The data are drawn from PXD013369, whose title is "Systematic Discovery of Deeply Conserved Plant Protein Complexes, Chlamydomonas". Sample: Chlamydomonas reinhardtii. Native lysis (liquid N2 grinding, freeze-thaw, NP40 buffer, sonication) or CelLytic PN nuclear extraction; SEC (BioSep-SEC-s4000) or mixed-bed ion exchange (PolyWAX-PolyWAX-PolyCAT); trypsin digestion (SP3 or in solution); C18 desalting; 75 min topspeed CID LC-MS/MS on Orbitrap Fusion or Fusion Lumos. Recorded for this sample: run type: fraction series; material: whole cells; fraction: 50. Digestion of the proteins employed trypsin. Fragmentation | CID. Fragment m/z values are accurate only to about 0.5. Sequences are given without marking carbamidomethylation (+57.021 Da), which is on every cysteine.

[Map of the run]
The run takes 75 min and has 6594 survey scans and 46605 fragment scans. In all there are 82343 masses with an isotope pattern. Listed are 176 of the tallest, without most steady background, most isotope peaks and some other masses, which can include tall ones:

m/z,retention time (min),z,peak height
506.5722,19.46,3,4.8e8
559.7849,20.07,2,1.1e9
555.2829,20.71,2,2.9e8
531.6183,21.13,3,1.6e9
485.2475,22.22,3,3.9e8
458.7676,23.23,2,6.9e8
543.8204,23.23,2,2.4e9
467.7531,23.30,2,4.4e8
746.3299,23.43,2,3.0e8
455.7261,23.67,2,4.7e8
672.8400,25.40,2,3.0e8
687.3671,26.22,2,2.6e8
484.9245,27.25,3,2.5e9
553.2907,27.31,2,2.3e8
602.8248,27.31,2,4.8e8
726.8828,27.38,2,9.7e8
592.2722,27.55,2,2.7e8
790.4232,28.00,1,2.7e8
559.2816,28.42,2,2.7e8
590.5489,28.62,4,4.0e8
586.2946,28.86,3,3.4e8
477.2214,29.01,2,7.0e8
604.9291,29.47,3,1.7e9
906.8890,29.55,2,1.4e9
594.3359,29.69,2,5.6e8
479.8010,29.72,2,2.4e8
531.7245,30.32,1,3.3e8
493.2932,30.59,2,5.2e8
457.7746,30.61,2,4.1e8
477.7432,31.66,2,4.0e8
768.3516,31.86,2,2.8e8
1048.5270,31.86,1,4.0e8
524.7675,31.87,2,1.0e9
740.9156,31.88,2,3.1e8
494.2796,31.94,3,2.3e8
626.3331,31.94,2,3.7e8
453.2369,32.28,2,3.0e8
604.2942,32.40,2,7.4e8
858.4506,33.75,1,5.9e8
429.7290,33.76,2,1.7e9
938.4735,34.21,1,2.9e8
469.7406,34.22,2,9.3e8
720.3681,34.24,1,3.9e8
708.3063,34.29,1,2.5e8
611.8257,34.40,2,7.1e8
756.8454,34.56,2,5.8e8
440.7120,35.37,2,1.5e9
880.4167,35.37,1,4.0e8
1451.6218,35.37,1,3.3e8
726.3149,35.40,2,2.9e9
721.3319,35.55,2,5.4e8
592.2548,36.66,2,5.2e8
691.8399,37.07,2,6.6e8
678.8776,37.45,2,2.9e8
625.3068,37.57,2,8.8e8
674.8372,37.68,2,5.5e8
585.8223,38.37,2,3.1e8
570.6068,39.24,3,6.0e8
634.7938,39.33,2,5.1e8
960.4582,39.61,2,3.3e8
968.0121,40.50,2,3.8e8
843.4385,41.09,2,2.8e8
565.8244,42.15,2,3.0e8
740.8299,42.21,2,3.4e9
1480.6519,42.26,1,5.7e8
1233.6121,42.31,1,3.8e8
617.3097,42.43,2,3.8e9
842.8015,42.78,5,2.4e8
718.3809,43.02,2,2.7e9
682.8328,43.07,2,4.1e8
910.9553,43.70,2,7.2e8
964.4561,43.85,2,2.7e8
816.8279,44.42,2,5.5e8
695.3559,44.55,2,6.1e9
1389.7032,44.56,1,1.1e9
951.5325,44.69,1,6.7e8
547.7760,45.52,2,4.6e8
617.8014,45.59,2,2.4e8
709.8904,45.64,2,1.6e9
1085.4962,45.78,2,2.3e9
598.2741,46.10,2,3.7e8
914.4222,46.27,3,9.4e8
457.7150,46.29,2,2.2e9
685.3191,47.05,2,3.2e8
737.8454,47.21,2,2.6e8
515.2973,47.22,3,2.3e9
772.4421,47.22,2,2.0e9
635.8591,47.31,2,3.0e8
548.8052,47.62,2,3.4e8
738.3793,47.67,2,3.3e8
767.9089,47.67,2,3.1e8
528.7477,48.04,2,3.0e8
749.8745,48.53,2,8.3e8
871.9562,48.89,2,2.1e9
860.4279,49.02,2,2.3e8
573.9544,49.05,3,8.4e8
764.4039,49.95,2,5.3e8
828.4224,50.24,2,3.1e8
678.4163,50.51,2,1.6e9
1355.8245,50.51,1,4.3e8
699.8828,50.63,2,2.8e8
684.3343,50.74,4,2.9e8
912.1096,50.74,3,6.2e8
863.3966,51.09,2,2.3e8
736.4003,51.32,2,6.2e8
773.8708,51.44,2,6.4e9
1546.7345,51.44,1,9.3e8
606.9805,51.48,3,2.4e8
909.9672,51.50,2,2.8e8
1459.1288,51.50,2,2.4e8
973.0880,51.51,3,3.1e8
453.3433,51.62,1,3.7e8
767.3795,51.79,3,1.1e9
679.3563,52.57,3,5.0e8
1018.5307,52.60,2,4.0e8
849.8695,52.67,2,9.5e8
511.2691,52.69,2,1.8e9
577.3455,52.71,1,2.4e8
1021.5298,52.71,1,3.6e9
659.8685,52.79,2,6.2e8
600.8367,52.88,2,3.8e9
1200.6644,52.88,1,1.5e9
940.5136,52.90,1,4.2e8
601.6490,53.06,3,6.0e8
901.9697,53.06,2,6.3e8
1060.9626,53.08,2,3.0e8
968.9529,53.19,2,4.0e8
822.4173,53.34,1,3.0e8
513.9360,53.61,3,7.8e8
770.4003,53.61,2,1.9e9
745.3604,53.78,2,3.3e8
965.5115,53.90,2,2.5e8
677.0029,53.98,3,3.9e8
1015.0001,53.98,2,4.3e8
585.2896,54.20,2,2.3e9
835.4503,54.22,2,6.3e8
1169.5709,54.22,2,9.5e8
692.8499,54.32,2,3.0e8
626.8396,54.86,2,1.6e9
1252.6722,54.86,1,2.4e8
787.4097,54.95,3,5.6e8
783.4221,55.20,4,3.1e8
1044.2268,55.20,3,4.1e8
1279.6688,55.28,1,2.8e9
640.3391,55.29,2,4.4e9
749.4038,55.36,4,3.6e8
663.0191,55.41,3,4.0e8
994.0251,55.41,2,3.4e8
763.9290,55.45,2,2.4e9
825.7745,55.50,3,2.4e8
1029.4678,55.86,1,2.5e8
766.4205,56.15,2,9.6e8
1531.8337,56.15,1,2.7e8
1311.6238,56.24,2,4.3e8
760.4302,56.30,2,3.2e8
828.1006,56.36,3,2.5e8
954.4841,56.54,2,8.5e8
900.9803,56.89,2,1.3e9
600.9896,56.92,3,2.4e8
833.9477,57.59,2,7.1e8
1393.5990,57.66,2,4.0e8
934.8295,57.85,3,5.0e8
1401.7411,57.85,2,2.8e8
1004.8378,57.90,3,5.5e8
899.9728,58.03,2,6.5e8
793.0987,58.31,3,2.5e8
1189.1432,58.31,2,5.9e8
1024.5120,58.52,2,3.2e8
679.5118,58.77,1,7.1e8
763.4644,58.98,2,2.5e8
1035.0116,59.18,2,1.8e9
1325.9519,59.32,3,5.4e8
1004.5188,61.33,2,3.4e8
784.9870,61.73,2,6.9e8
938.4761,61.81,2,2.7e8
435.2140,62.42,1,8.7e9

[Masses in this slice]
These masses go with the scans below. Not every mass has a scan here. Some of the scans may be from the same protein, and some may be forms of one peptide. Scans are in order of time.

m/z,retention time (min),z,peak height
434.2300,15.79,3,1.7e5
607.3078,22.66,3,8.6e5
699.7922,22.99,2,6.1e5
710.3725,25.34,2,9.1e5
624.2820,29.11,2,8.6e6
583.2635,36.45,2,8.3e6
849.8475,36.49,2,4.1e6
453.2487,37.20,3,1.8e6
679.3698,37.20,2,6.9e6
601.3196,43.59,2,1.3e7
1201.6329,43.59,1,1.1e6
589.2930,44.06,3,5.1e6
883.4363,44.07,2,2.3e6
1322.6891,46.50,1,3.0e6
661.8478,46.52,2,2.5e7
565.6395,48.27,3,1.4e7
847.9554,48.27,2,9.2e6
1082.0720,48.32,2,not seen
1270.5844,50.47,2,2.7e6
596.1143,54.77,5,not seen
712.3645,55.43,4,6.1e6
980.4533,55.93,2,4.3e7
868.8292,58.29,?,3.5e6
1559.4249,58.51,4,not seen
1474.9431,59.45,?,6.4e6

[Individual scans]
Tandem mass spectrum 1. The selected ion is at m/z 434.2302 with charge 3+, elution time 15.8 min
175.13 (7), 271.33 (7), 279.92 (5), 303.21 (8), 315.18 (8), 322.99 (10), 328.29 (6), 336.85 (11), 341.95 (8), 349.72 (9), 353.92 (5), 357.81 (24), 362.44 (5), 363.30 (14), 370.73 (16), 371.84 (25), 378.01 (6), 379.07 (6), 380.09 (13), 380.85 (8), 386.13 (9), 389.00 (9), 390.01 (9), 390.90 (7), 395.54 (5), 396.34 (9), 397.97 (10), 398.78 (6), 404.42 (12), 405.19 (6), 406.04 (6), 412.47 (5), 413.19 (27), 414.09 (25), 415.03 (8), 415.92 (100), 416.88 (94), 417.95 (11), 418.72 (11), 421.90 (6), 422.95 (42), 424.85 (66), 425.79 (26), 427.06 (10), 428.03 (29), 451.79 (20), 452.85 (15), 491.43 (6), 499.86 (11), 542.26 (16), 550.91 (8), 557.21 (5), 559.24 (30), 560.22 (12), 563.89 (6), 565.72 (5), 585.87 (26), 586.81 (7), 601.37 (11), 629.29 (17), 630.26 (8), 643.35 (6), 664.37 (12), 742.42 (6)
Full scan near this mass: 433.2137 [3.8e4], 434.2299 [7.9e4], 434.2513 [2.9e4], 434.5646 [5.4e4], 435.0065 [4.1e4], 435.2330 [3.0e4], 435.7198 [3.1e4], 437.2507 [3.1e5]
Explained peaks:
175.13  y1
303.21  y2
559.24  y4
336.85  y5²⁺
550.91  y8²⁺
601.37  y9²⁺
629.29  b5
315.18  b5²⁺
742.42  b6
371.84  b6²⁺
499.86  b8²⁺
563.89  b9²⁺
413.19  y3-H2O
560.22  y4 isotope
630.26  b5 isotope
Likeliest peptide: VTHYQLQQQR (80%)

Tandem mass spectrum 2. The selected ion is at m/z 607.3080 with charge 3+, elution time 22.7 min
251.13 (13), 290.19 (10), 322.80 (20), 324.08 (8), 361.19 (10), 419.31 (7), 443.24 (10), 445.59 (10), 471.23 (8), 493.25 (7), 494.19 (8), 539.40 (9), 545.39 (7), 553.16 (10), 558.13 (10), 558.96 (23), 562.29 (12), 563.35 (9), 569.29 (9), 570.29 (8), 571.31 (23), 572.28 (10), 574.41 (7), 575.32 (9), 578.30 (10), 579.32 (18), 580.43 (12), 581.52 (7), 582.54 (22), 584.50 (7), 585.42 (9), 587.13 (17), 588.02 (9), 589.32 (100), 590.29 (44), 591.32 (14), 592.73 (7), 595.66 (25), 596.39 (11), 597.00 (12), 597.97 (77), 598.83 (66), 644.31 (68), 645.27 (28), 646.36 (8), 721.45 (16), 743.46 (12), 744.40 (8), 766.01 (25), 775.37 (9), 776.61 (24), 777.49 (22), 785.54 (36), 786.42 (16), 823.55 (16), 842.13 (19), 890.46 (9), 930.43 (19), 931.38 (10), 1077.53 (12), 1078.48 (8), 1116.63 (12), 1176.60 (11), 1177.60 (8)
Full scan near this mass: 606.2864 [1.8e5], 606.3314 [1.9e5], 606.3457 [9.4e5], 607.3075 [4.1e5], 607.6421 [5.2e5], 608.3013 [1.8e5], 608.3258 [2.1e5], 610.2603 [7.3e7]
Explained peaks:
290.19  y2
419.31  y3
644.31  y5
322.80  y5²⁺
743.46  y6
890.46  y7
445.59  y7²⁺
1116.63  y9
558.96  y9²⁺
721.45  y12²⁺
785.54  y13²⁺
842.13  y14²⁺
251.13  b2
493.25  b4
930.43  b8
1077.53  b9
539.40  b9²⁺
1176.60  b10
766.01  b13²⁺
823.55  b14²⁺
361.19  b3-H2O
645.27  y5 isotope
931.38  b8 isotope
1078.48  b9 isotope
1177.60  b10 isotope
Likeliest peptide: HLQNNPPEFVPKEDR (99%)

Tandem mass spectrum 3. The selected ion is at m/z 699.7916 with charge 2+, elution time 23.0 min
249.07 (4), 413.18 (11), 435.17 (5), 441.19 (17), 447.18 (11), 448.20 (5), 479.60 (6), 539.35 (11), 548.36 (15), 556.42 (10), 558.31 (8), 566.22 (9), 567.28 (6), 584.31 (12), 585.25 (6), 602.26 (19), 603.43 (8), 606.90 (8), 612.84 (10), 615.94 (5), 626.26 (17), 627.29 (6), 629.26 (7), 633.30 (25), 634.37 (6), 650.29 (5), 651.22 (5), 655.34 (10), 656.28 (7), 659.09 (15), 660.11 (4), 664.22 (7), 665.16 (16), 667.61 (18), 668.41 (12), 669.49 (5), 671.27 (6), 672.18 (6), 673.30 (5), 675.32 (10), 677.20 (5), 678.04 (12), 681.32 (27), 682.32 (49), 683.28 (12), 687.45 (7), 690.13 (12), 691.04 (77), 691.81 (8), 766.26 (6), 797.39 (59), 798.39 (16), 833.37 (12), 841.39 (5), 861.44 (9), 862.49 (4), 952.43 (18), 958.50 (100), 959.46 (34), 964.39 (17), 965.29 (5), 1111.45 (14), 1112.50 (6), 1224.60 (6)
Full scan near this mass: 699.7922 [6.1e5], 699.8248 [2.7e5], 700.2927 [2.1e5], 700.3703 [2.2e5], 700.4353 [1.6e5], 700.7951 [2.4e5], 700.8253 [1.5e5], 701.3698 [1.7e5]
Explained peaks:
447.18  y4
633.30  y6
833.37  y8
964.39  y9
1111.45  y10
556.42  y10²⁺
606.90  y11²⁺
435.17  b3
566.22  b4
766.26  b6
952.43  b8
1224.60  b11
558.31  y5-H2O
677.20  b5-H2O
691.04  prec-H2O²⁺
634.37  y6 isotope
965.29  y9 isotope
1112.50  y10 isotope
Likeliest peptide: WTM(+15.99)MEAGESGQR (98%)

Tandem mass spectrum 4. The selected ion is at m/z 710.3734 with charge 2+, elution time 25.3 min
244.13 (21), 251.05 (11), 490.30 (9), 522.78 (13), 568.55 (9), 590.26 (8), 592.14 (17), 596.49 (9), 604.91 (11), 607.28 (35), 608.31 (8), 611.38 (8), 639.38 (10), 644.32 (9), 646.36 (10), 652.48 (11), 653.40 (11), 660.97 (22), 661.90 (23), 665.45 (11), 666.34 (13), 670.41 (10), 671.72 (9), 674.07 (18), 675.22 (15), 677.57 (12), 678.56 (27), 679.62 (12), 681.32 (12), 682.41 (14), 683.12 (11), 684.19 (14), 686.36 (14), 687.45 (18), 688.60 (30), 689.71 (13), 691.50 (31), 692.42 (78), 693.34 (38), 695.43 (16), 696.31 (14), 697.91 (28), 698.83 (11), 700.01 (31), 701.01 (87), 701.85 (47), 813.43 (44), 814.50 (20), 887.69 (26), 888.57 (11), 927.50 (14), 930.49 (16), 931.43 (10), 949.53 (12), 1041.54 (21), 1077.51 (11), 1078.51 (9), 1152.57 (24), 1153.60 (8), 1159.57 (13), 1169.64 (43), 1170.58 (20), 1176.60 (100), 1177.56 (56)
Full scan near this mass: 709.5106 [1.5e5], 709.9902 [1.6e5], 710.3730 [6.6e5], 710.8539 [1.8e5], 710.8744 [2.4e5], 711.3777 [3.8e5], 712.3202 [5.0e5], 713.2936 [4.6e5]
Relative to scan 2, this peptide measures about 400.17 Da lighter. The peaks in common include scan 2's b2, b8, b9 and b10. Moved by the same mass: that scan's y5 to 244.13 (y2 here), y7 to 490.30 (y4 here).
Explained peaks:
244.13  y2
490.30  y4
813.43  y7
927.50  y8
1041.54  y9
1169.64  y10
251.05  b2
607.28  b5
930.49  b8
1077.51  b9
1176.60  b10
1152.57  y10-NH3
590.26  b5-NH3
686.36  b6-H2O
1159.57  b10-NH3
701.01  prec-H2O²⁺
608.31  b5 isotope
814.50  y7 isotope
931.43  b8 isotope
1078.51  b9 isotope
1153.60  y10-NH3 isotope
1170.58  y10 isotope
1177.56  b10 isotope
Likeliest peptide: HLQNNPPEFVPK (99%)

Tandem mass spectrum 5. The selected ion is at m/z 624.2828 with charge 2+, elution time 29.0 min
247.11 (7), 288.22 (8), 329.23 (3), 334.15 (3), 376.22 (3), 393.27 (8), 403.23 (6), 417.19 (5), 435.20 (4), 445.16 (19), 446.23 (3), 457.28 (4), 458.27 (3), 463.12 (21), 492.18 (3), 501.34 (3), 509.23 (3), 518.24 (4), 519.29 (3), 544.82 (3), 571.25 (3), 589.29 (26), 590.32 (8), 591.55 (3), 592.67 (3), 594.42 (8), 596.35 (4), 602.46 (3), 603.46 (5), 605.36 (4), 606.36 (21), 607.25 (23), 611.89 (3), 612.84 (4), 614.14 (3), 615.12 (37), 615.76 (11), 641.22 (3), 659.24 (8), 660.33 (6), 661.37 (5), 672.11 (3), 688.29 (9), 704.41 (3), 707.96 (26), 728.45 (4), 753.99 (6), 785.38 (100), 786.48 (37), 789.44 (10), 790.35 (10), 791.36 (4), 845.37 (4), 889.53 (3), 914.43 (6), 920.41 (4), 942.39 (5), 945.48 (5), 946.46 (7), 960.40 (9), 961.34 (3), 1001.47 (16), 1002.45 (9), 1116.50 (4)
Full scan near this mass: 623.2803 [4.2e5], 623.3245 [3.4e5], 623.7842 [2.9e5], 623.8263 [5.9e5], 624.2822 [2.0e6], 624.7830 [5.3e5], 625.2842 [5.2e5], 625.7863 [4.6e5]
Explained peaks:
288.22  y2
403.23  y3
589.29  y5
688.29  y6
785.38  y7
393.27  y7²⁺
914.43  y8
1001.47  y9
1116.50  y10
247.11  b2
334.15  b3
463.12  b4
659.24  b6
845.37  b8
960.40  b9
571.25  y5-H2O
445.16  b4-H2O
641.22  b6-H2O
942.39  b9-H2O
435.20  a4
615.12  prec-H2O²⁺
446.23  b4-H2O isotope
590.32  y5 isotope
786.48  y7 isotope
961.34  b9 isotope
1002.45  y9 isotope
Likeliest peptide: MDSEPVGEDLR (99%)

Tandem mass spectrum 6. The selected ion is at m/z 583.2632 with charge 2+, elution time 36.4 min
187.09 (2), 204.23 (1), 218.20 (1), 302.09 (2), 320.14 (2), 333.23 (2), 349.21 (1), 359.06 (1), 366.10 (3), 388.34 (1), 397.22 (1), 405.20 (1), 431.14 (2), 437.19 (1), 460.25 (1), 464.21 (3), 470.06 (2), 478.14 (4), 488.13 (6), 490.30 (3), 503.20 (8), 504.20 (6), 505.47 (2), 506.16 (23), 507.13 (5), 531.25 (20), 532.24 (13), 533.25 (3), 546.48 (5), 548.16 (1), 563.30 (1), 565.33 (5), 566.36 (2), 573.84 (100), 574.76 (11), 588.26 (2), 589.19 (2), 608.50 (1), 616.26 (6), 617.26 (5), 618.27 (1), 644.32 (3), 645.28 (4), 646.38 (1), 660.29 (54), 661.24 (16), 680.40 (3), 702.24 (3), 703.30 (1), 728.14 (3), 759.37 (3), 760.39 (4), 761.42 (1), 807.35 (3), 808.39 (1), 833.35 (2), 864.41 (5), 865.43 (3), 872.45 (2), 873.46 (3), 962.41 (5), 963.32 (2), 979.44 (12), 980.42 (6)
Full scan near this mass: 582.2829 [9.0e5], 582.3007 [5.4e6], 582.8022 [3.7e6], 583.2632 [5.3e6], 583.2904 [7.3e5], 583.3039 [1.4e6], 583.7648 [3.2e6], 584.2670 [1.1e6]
Explained peaks:
464.21  y4
660.29  y6
807.35  y7
864.41  y8
979.44  y9
490.30  y9²⁺
302.09  b3
506.16  b5
702.24  b7
833.35  b8
488.13  b5-H2O
478.14  a5
573.84  prec-H2O²⁺
507.13  b5 isotope
661.24  y6 isotope
703.30  b7 isotope
808.39  y7 isotope
865.43  y8 isotope
980.42  y9 isotope
Likeliest peptide: GEDGFPVMEGK (99%)

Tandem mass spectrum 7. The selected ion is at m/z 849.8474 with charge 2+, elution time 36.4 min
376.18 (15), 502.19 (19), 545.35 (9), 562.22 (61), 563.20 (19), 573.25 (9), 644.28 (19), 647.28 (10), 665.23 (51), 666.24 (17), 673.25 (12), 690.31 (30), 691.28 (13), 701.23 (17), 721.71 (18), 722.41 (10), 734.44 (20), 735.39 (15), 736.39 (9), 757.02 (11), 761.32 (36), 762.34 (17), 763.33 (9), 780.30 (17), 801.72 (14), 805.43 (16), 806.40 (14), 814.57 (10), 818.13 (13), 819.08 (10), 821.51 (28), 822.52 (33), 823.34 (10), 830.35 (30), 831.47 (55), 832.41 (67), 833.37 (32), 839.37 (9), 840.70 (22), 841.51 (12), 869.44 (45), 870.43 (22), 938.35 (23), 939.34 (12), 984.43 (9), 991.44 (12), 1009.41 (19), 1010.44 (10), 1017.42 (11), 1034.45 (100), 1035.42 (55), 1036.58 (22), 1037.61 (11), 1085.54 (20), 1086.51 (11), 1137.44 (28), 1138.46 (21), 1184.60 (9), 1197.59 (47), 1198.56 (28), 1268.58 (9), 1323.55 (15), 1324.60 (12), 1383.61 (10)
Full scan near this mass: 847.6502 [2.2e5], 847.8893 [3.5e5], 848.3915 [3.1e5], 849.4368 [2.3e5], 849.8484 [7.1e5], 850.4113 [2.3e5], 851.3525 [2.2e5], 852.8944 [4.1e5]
Explained peaks:
376.18  y3
562.22  y5
690.31  y6
761.32  y7
1034.45  y9
1197.59  y10
1268.58  y11
1383.61  y12
757.02  y13²⁺
502.19  b5
665.23  b6
938.35  b8
1009.41  b9
1137.44  b10
1323.55  b12
673.25  y6-NH3
1017.42  y9-NH3
647.28  b6-H2O
991.44  b9-H2O
840.70  prec-H2O²⁺
563.20  y5 isotope
666.24  b6 isotope
691.28  y6 isotope
762.34  y7 isotope
939.34  b8 isotope
1010.44  b9 isotope
1035.42  y9 isotope
1138.46  b10 isotope
1198.56  y10 isotope
1324.60  b12 isotope
Likeliest peptide: DAEDAYWSAQGENDK (99%)

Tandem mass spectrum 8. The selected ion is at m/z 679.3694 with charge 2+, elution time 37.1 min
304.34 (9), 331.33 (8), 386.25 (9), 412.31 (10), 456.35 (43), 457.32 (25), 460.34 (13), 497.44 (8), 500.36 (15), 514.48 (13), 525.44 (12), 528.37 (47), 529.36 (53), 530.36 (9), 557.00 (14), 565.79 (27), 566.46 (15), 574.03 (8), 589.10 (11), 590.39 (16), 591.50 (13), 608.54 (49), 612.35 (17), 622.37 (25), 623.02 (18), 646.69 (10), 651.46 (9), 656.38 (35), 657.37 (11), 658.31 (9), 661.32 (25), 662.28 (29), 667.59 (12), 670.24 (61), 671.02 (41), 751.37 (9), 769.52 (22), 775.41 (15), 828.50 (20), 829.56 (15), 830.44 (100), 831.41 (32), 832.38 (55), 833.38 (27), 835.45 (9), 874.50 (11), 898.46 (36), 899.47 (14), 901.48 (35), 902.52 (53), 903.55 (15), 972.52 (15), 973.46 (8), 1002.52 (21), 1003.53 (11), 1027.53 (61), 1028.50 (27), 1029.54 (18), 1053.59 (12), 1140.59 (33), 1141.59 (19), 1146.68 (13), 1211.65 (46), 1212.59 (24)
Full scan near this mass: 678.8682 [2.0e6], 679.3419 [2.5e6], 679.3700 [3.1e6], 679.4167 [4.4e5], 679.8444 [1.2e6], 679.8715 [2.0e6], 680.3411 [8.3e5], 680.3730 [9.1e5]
Explained peaks:
331.33  y3
460.34  y4
902.52  y8
456.35  b4
656.38  b6
769.52  b7
898.46  b8
1027.53  b9
1140.59  b10
1211.65  b11
751.37  b7-H2O
670.24  prec-H2O²⁺
657.37  b6 isotope
899.47  b8 isotope
903.55  y8 isotope
1028.50  b9 isotope
1141.59  b10 isotope
1212.59  b11 isotope
Likeliest peptide: RLADAELEELAK (99%)

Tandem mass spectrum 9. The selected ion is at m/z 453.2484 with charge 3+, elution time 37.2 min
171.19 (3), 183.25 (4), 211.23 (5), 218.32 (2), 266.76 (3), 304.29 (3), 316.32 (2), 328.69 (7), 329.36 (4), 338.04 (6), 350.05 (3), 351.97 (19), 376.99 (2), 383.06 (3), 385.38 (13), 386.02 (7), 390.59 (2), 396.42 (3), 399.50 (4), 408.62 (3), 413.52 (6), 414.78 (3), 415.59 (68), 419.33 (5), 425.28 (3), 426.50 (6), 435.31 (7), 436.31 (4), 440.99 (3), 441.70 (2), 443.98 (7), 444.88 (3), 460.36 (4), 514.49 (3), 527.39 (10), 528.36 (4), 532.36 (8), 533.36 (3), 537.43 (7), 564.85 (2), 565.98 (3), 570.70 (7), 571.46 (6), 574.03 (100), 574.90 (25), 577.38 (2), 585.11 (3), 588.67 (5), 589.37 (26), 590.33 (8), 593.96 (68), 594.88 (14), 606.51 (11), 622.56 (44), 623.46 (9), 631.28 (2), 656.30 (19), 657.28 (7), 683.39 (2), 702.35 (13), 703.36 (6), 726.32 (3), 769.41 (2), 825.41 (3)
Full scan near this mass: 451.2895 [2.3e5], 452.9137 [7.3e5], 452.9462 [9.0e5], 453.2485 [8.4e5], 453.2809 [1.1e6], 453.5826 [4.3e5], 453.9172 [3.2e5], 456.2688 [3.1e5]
Same neutral mass as scan 8, at another charge and at about the same time. Recurring here: scan 8's b6, b7 and y4.
Explained peaks:
460.36  y4
589.37  y5
702.35  y6
351.97  y6²⁺
527.39  b5
656.30  b6
328.69  b6²⁺
769.41  b7
385.38  b7²⁺
606.51  b11²⁺
528.36  b5 isotope
590.33  y5 isotope
657.28  b6 isotope
703.36  y6 isotope
Likeliest peptide: RLADAELEELAK (99%)

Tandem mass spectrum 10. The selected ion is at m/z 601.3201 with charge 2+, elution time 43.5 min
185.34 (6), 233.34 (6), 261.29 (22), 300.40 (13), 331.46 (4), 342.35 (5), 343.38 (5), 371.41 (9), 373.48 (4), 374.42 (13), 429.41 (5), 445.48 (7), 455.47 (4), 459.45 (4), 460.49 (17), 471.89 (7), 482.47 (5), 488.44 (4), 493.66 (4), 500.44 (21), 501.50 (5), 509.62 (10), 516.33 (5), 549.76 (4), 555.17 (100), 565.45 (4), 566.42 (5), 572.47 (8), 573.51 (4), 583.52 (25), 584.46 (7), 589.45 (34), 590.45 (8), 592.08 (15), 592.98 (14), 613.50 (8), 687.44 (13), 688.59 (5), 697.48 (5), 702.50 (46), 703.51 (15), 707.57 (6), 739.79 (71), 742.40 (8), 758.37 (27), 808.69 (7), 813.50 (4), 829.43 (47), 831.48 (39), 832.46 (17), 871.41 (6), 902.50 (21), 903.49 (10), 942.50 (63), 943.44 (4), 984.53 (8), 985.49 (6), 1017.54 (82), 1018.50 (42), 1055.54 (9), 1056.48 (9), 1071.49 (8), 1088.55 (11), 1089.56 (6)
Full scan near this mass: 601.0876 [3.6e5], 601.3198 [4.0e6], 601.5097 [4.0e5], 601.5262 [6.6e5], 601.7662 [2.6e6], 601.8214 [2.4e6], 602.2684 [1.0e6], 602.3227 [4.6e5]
Against scan 9, this peptide measures about 156.10 Da lighter. The peaks in common include scan 9's y4, y5 and y6. Moved by the same mass: that scan's b5 to 371.41 (b4 here), b6 to 500.44 (b5 here), b7 to 613.50 (b6 here).
Explained peaks:
331.46  y3
460.49  y4
589.45  y5
702.50  y6
831.48  y7
902.50  y8
1017.54  y9
509.62  y9²⁺
1088.55  y10
185.34  b2
300.40  b3
371.41  b4
500.44  b5
613.50  b6
742.40  b7
871.41  b8
984.53  b9
1055.54  b10
572.47  y5-NH3
813.50  y7-H2O
501.50  b5 isotope
573.51  y5-NH3 isotope
590.45  y5 isotope
703.51  y6 isotope
832.46  y7 isotope
903.49  y8 isotope
985.49  b9 isotope
1018.50  y9 isotope
1089.56  y10 isotope
Likeliest peptide: LADAELEELAK (99%)

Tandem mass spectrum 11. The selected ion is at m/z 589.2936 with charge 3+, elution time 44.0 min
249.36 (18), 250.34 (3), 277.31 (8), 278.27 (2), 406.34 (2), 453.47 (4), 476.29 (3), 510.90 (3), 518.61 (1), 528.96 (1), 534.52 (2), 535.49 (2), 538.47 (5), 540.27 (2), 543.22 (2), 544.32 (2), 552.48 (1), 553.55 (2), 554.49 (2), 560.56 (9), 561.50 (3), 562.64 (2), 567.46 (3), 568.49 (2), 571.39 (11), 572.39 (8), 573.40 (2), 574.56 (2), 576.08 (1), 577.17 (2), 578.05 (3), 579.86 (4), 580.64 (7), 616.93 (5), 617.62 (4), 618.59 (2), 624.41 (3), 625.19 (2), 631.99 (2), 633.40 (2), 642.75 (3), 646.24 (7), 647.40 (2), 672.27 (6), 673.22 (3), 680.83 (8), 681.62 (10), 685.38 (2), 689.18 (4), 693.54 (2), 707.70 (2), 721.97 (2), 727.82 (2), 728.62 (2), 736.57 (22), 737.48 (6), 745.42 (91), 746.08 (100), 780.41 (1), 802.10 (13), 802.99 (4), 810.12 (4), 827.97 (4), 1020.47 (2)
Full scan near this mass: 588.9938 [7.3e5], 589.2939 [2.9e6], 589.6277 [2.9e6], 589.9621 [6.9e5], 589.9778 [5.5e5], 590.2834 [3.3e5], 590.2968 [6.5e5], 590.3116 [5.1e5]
Explained peaks:
453.47  y7²⁺
510.90  y8²⁺
560.56  y9²⁺
616.93  y10²⁺
680.83  y11²⁺
745.42  y12²⁺
802.10  y13²⁺
277.31  b2
746.08  b12²⁺
736.57  y12-H2O²⁺
249.36  a2
Likeliest peptide: YIEQLVDADEKWEK (99%)

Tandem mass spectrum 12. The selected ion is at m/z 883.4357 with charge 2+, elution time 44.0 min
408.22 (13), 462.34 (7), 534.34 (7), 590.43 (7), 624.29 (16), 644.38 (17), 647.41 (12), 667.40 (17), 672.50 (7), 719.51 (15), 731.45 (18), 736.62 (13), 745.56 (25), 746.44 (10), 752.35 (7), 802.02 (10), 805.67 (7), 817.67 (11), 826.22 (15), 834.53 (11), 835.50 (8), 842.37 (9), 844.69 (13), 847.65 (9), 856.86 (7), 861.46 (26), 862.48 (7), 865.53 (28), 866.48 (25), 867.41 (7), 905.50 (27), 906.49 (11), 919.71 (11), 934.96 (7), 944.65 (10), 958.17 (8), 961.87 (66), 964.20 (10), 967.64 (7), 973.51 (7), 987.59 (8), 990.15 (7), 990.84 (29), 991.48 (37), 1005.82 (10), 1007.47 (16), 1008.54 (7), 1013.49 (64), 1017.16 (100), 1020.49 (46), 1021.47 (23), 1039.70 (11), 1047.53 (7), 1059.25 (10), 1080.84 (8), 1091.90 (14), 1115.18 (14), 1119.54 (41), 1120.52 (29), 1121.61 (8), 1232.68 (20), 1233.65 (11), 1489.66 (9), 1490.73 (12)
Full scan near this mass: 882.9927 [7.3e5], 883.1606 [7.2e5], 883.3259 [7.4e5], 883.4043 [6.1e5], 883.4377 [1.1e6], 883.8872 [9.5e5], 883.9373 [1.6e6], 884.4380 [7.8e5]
Explained peaks:
462.34  y3
590.43  y4
719.51  y5
834.53  y6
905.50  y7
1020.49  y8
1119.54  y9
1232.68  y10
1489.66  y12
745.56  y12²⁺
534.34  b4
647.41  b5
746.44  b6
861.46  b7
1047.53  b9
1490.73  b12
862.48  b7 isotope
906.49  y7 isotope
1021.47  y8 isotope
1120.52  y9 isotope
1233.65  y10 isotope
Likeliest peptide: YIEQLVDADEKWEK (99%)

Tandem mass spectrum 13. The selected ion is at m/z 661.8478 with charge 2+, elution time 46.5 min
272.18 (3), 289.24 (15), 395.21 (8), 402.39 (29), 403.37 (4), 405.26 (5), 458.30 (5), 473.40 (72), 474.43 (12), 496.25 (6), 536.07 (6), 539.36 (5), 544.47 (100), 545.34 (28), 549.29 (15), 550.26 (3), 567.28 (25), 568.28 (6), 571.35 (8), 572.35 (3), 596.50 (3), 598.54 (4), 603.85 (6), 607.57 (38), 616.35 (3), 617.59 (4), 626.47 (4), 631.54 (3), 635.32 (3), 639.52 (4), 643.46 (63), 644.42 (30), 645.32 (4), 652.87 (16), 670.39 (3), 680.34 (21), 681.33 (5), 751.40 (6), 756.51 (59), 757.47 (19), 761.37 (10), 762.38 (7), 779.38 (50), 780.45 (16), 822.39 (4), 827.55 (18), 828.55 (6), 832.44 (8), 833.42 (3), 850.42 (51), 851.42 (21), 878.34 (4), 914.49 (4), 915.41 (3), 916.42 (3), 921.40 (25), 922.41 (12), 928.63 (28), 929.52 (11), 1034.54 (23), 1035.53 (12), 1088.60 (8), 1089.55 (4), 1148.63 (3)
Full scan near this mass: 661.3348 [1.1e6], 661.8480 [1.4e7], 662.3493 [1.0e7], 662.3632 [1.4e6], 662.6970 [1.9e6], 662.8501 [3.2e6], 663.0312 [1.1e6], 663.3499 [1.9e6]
Explained peaks:
289.24  y2
402.39  y3
473.40  y4
544.47  y5
643.46  y6
756.51  y7
827.55  y8
928.63  y9
1088.60  y10
395.21  b3
496.25  b4
567.28  b5
680.34  b6
779.38  b7
850.42  b8
921.40  b9
1034.54  b10
1148.63  b11
272.18  y2-NH3
549.29  b5-H2O
761.37  b7-H2O
832.44  b8-H2O
539.36  a5
751.40  a7
652.87  prec-H2O²⁺
403.37  y3 isotope
474.43  y4 isotope
545.34  y5 isotope
568.28  b5 isotope
644.42  y6 isotope
681.33  b6 isotope
757.47  y7 isotope
780.45  b7 isotope
828.55  y8 isotope
833.42  b8-H2O isotope
851.42  b8 isotope
922.41  b9 isotope
929.52  y9 isotope
1035.53  b10 isotope
1089.55  y10 isotope
Likeliest peptide: AYCTALVAALNR (99%)

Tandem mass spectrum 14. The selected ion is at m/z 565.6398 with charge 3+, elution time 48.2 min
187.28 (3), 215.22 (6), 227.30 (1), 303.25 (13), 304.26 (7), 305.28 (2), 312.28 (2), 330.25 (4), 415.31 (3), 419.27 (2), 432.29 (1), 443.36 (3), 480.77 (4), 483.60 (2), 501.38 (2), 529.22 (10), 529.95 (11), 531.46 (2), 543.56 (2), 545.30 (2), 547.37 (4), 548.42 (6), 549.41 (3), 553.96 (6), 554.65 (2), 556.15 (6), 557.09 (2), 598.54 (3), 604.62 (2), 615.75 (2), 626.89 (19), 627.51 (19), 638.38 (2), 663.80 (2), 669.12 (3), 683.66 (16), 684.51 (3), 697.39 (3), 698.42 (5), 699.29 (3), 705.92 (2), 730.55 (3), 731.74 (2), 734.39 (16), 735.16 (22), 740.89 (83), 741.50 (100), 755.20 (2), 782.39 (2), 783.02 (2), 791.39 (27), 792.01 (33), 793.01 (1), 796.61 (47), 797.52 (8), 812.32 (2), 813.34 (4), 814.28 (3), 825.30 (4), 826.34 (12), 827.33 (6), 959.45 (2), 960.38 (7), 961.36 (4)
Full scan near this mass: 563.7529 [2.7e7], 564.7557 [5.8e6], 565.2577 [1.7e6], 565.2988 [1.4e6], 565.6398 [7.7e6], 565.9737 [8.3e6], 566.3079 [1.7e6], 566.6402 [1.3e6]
Explained peaks:
598.54  y10²⁺
626.89  y11²⁺
683.66  y12²⁺
740.89  y13²⁺
791.39  y14²⁺
215.22  b2
443.36  b4
730.55  b7
Likeliest peptide: LTDLGVMFDKEVVTK (99%)

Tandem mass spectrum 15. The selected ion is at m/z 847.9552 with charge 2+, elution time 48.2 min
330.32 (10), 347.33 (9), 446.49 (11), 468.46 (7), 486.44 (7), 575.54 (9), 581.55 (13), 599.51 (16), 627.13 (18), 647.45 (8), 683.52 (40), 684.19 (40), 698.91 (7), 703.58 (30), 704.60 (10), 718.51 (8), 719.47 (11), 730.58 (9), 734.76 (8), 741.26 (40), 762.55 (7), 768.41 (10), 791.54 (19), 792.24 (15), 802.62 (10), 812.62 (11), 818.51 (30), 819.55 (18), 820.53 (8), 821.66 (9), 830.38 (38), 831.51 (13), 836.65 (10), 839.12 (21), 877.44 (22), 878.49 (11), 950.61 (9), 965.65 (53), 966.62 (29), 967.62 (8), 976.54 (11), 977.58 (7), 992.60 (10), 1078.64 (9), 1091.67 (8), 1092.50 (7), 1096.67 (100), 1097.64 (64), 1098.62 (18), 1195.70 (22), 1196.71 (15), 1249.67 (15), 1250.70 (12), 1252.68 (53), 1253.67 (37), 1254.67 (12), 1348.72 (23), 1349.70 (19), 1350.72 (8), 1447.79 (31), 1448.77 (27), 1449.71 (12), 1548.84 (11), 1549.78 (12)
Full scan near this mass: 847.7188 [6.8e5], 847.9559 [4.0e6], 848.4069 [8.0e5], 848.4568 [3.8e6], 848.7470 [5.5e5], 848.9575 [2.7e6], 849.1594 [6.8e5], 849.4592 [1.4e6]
Same neutral mass as scan 14, at another charge and at about the same time. Recurring here: scan 14's y11²⁺, y12²⁺, y13²⁺ and y14²⁺.
Explained peaks:
347.33  y3
446.49  y4
703.58  y6
818.51  y7
965.65  y8
1096.67  y9
1195.70  y10
1252.68  y11
627.13  y11²⁺
683.52  y12²⁺
741.26  y13²⁺
791.54  y14²⁺
330.32  b3
599.51  b6
877.44  b8
992.60  b9
1249.67  b11
1348.72  b12
1447.79  b13
1548.84  b14
1078.64  y9-H2O
839.12  prec-H2O²⁺
704.60  y6 isotope
819.55  y7 isotope
878.49  b8 isotope
966.62  y8 isotope
1097.64  y9 isotope
1196.71  y10 isotope
1250.70  b11 isotope
1253.67  y11 isotope
1349.70  b12 isotope
1448.77  b13 isotope
1549.78  b14 isotope
Likeliest peptide: LTDLGVMFDKEVVTK (99%)

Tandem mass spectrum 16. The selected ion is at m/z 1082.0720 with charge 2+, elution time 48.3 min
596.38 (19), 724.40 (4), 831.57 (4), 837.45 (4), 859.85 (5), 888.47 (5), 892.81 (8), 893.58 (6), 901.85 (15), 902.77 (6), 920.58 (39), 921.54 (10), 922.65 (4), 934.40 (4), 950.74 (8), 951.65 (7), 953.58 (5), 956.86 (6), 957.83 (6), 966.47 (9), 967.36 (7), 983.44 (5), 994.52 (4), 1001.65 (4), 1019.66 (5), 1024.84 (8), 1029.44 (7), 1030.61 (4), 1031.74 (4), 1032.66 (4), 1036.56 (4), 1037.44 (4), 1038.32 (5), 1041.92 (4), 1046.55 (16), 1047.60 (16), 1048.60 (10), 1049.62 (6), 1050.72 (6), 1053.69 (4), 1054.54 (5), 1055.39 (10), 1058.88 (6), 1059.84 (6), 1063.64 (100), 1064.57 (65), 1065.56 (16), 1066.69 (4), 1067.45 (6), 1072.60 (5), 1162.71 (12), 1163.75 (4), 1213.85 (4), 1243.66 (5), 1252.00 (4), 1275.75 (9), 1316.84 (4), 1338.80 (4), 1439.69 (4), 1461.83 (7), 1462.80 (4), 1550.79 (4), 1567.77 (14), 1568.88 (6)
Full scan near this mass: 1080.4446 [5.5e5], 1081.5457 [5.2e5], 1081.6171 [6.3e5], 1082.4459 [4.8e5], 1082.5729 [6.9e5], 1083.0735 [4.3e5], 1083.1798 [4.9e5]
Explained peaks:
596.38  y6
724.40  y7
920.58  y9
1048.60  y10
1162.71  y11
1275.75  y12
1461.83  y13
831.57  y15²⁺
888.47  b8
1243.66  b11
1439.69  b13
1567.77  b14
966.47  b18²⁺
983.44  b9-H2O
1550.79  b14-NH3
921.54  y9 isotope
1049.62  y10 isotope
1163.75  y11 isotope
1462.80  y13 isotope
1568.88  b14 isotope
Likeliest peptide: LMAEGAEWLNKPVQPPGLGR (99%)

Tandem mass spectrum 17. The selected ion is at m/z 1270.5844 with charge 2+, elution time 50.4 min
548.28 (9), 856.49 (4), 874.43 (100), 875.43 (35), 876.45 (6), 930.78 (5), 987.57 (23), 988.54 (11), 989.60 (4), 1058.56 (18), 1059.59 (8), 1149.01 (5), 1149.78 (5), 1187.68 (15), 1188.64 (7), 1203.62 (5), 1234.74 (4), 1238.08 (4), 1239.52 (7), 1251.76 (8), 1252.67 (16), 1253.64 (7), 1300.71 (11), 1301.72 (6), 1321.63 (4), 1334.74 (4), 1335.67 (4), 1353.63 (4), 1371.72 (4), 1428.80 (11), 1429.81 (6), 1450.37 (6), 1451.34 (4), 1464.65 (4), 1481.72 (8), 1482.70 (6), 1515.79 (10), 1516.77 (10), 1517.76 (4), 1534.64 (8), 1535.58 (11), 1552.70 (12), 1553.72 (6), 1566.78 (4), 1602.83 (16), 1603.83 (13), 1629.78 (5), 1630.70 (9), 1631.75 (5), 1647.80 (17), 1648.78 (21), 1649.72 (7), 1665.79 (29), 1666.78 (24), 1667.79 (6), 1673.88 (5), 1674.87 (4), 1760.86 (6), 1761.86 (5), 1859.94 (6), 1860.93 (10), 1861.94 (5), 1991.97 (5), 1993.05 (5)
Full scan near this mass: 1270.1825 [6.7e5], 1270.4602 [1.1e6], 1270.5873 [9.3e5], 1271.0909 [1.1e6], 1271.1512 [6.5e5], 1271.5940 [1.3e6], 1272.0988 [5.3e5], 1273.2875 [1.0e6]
Explained peaks:
548.28  y5
874.43  y8
987.57  y9
1058.56  y10
1187.68  y11
1300.71  y12
1371.72  y13
1428.80  y14
1515.79  y15
1602.83  y16
1673.88  y17
1760.86  y18
1239.52  b13
1481.72  b15
1552.70  b16
1665.79  b17
1991.97  b20
856.49  y8-H2O
1334.74  b14-H2O
1335.67  b14-NH3
1464.65  b15-NH3
1534.64  b16-H2O
1647.80  b17-H2O
1648.78  b17-NH3
875.43  y8 isotope
988.54  y9 isotope
1059.59  y10 isotope
1188.64  y11 isotope
1301.72  y12 isotope
1429.81  y14 isotope
1482.70  b15 isotope
1516.77  y15 isotope
1553.72  b16 isotope
1603.83  y16 isotope
1649.72  b17-NH3 isotope
1666.78  b17 isotope
1674.87  y17 isotope
1761.86  y18 isotope
1993.05  b20 isotope
Likeliest peptide: SYADDLNSASSGALEALPTQGPCSK as its M+1 isotope (99%)

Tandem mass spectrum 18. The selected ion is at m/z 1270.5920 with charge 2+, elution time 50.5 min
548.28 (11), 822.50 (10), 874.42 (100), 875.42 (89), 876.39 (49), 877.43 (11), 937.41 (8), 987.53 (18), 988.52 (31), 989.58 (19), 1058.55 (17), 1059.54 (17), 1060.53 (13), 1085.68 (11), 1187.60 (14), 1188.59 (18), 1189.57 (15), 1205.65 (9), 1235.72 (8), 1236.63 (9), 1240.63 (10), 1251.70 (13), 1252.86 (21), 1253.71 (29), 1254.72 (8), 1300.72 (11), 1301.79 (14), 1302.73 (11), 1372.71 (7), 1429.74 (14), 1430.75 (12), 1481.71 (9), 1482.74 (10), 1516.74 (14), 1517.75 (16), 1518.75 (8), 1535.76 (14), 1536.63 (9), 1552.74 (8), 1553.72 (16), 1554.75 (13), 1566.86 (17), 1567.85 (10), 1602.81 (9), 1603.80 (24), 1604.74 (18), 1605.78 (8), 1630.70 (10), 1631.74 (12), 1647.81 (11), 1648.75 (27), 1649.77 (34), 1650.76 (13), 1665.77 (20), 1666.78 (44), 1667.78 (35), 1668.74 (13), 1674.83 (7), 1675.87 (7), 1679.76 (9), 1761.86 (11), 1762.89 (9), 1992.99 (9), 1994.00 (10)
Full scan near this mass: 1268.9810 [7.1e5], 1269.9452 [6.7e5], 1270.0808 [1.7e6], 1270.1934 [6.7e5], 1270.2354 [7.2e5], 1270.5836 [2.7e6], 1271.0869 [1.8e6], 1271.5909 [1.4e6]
Explained peaks:
548.28  y5
988.52  y9
1059.54  y10
1188.59  y11
1301.79  y12
1372.71  y13
1429.74  y14
1516.74  y15
1603.80  y16
1674.83  y17
1761.86  y18
937.41  b9
1481.71  b15
1552.74  b16
1665.77  b17
1762.89  b18
1992.99  b20
1535.76  b16-NH3
1647.81  b17-H2O
1648.75  b17-NH3
989.58  y9 isotope
1060.53  y10 isotope
1189.57  y11 isotope
1302.73  y12 isotope
1430.75  y14 isotope
1482.74  b15 isotope
1517.75  y15 isotope
1536.63  b16-NH3 isotope
1604.74  y16 isotope
1649.77  b17-NH3 isotope
1675.87  y17 isotope
1994.00  b20 isotope
Likeliest peptide: SYADDLNSASSGALEALPTQ(+0.98)GPCSK (90%)

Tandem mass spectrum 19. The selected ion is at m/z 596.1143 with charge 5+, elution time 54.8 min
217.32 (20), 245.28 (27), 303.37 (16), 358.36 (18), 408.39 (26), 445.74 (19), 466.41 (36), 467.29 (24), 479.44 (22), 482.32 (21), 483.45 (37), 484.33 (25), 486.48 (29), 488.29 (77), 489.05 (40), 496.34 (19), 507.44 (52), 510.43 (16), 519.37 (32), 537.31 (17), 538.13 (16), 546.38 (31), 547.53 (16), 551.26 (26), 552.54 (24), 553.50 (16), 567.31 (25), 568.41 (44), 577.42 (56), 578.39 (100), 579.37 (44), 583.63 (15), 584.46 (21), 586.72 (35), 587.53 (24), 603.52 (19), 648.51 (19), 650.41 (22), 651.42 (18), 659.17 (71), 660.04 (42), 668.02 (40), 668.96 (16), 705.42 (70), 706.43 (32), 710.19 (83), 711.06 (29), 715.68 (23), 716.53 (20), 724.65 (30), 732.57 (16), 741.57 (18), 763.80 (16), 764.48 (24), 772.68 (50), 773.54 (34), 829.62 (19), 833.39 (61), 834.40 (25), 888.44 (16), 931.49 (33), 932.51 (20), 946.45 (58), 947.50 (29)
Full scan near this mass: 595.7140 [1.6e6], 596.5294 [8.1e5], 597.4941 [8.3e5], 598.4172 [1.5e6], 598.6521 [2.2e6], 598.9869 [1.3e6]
Explained peaks: -
Likeliest peptide: no reliable match

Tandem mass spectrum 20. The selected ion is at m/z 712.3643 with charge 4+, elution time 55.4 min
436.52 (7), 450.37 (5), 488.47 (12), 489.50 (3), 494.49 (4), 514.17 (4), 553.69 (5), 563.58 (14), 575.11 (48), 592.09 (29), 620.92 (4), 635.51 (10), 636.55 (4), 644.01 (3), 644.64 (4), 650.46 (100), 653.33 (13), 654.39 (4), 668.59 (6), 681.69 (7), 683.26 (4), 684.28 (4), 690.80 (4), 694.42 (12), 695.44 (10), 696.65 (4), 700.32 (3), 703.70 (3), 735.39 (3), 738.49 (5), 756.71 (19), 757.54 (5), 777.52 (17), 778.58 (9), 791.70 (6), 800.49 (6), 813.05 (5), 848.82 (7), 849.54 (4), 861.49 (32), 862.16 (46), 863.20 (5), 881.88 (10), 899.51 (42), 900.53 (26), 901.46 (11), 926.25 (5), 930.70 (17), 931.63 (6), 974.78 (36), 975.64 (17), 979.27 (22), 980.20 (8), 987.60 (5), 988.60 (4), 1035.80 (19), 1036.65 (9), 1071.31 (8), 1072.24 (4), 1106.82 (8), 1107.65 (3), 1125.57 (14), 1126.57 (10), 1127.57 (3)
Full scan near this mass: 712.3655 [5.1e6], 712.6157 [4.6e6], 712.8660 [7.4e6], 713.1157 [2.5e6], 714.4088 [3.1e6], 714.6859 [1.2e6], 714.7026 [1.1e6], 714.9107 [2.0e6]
Explained peaks:
488.47  y4
635.51  y5
777.52  y7
987.60  y9
756.71  y15²⁺
813.05  y16²⁺
861.49  y17²⁺
575.11  y17³⁺
926.25  y18²⁺
974.78  y19²⁺
650.46  y19³⁺
881.88  y25³⁺
800.49  b7
899.51  b8
1125.57  b10
563.58  b10²⁺
930.70  b18²⁺
979.27  b19²⁺
653.33  b19³⁺
1035.80  b20²⁺
1106.82  b22²⁺
489.50  y4 isotope
636.55  y5 isotope
778.58  y7 isotope
900.53  b8 isotope
988.60  y9 isotope
1126.57  b10 isotope
Likeliest peptide: FGVMDHIVPEPLGGAHSDPLAAFPMIK (99%)

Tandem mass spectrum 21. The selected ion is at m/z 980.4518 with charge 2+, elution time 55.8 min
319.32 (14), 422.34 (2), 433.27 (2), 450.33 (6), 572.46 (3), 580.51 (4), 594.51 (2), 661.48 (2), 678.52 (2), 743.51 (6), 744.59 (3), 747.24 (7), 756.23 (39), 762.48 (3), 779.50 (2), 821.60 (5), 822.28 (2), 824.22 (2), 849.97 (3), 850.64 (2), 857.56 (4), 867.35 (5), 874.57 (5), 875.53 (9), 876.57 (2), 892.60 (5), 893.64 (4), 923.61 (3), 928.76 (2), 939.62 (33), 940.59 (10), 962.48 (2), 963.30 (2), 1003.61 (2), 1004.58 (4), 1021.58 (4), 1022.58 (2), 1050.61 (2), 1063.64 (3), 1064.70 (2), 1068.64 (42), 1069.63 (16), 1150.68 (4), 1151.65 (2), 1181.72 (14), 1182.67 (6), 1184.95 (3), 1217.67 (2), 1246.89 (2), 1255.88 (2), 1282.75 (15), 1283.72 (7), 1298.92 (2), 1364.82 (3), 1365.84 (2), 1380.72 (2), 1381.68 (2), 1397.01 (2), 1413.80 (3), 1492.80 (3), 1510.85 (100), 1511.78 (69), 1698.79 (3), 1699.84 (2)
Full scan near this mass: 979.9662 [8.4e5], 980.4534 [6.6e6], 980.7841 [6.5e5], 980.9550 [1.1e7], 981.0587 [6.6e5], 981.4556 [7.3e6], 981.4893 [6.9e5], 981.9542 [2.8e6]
Explained peaks:
580.51  y4
743.51  y5
939.62  y7
1068.64  y8
1181.72  y9
1282.75  y10
1413.80  y11
1510.85  y12
756.23  y12²⁺
821.60  y13²⁺
1698.79  y14
849.97  y14²⁺
923.61  y15²⁺
319.32  b3
450.33  b4
678.52  b6
779.50  b7
892.60  b8
1021.58  b9
1217.67  b11
1380.72  b12
1050.61  y8-H2O
1492.80  y12-H2O
661.48  b6-NH3
762.48  b7-NH3
874.57  b8-H2O
875.53  b8-NH3
1003.61  b9-H2O
1004.58  b9-NH3
422.34  a4
744.59  y5 isotope
876.57  b8-NH3 isotope
940.59  y7 isotope
1022.58  b9 isotope
1069.63  y8 isotope
1182.67  y9 isotope
1283.72  y10 isotope
1381.68  b12 isotope
1511.78  y12 isotope
1699.84  y14 isotope
Likeliest peptide: NFGMPMTIEPVYFEER (99%)

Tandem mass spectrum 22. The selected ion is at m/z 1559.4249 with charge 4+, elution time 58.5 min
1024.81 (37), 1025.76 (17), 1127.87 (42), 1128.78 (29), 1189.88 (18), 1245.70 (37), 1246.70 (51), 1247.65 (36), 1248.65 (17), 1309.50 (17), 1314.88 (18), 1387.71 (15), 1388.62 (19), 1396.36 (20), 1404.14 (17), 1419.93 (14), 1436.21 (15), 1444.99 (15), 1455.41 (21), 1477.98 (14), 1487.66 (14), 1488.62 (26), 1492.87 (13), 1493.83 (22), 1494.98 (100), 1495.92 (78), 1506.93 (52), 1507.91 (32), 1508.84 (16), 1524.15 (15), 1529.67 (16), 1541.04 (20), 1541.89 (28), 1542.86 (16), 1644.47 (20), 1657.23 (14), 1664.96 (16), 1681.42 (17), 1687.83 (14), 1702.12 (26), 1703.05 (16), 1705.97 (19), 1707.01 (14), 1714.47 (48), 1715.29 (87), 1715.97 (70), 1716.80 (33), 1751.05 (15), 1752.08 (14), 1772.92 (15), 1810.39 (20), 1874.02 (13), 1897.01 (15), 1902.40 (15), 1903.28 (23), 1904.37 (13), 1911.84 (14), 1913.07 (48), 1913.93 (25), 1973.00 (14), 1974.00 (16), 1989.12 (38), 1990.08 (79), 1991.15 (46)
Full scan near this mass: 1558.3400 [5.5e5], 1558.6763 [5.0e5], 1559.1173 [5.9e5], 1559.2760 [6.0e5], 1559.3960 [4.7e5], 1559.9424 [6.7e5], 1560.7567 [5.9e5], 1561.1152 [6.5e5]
Explained peaks: -
Likeliest peptide: unidentified

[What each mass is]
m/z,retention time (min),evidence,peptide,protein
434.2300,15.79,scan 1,VTHYQLQQQR (uncertain),"Coiled-coil domain-containing protein (A0A2K3CYL1), if the peptide is right"
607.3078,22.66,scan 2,HLQNNPPEFVPKEDR,Peptidase M20 dimerisation domain-containing protein (A8I459)
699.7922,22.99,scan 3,WTM(+15.99)MEAGESGQR,Uncharacterized protein (A0A2K3E8A6)
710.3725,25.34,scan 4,HLQNNPPEFVPK,Peptidase M20 dimerisation domain-containing protein (A8I459)
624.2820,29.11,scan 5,MDSEPVGEDLR,Uncharacterized protein (A0A2K3E8A6)
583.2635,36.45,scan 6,GEDGFPVMEGK,Uncharacterized protein (A0A2K3E8A6)
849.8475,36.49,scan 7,DAEDAYWSAQGENDK,Coiled-coil domain-containing protein (A0A2K3CYL1)
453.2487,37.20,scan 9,RLADAELEELAK,Coiled-coil domain-containing protein (A0A2K3CYL1)
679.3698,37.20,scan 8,RLADAELEELAK,Coiled-coil domain-containing protein (A0A2K3CYL1)
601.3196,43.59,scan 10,LADAELEELAK,Coiled-coil domain-containing protein (A0A2K3CYL1)
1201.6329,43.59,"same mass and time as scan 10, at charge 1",LADAELEELAK,Coiled-coil domain-containing protein (A0A2K3CYL1)
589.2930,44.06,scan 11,YIEQLVDADEKWEK,acetyl-CoA carboxytransferase (A8J646)
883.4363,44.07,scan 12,YIEQLVDADEKWEK,acetyl-CoA carboxytransferase (A8J646)
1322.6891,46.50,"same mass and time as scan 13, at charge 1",AYCTALVAALNR,Uncharacterized protein (A0A2K3E8A6)
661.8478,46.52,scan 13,AYCTALVAALNR,Uncharacterized protein (A0A2K3E8A6)
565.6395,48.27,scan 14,LTDLGVMFDKEVVTK,Uncharacterized protein (A0A2K3E8A6)
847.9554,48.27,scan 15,LTDLGVMFDKEVVTK,Uncharacterized protein (A0A2K3E8A6)
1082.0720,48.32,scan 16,LMAEGAEWLNKPVQPPGLGR,acetyl-CoA carboxytransferase (A8J646)
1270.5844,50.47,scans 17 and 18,SYADDLNSASSGALEALPTQGPCSK as its M+1 isotope,Peptidase M20 dimerisation domain-containing protein (A8I459)
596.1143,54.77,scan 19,not assigned,-
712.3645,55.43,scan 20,FGVMDHIVPEPLGGAHSDPLAAFPMIK,acetyl-CoA carboxytransferase (A8J646)
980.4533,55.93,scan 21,NFGMPMTIEPVYFEER,Uncharacterized protein (A0A2K3E8A6)
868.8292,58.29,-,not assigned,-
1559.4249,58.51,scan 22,not assigned,-
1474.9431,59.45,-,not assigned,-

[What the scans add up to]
- Scans 2, 4, 17 and 18: 3 peptides of Peptidase M20 dimerisation domain-containing protein (CHLRE_02g105500v5, A8I459). These scans cover residues 26-40 and 304-328 of its 437 residues.
- Scans 3, 5, 6, 13, 14, 15 and 21: 6 peptides of Uncharacterized protein (CHLRE_01g054850v5, A0A2K3E8A6). These scans cover residues 102-129, 144-158, 165-175, 189-199 and 204-215 of its 228 residues.
- Scans 7, 8, 9 and 10: 3 peptides of Coiled-coil domain-containing protein (CHLRE_14g629500v5, A0A2K3CYL1). These scans cover residues 28-42 and 68-79 of its 230 residues. Scan 1 may belong here too.
- Scans 11, 12, 16 and 20: 3 peptides of acetyl-CoA carboxytransferase (CHLRE_12g519100v5, A8J646). These scans cover residues 325-351 and 422-455 of its 498 residues.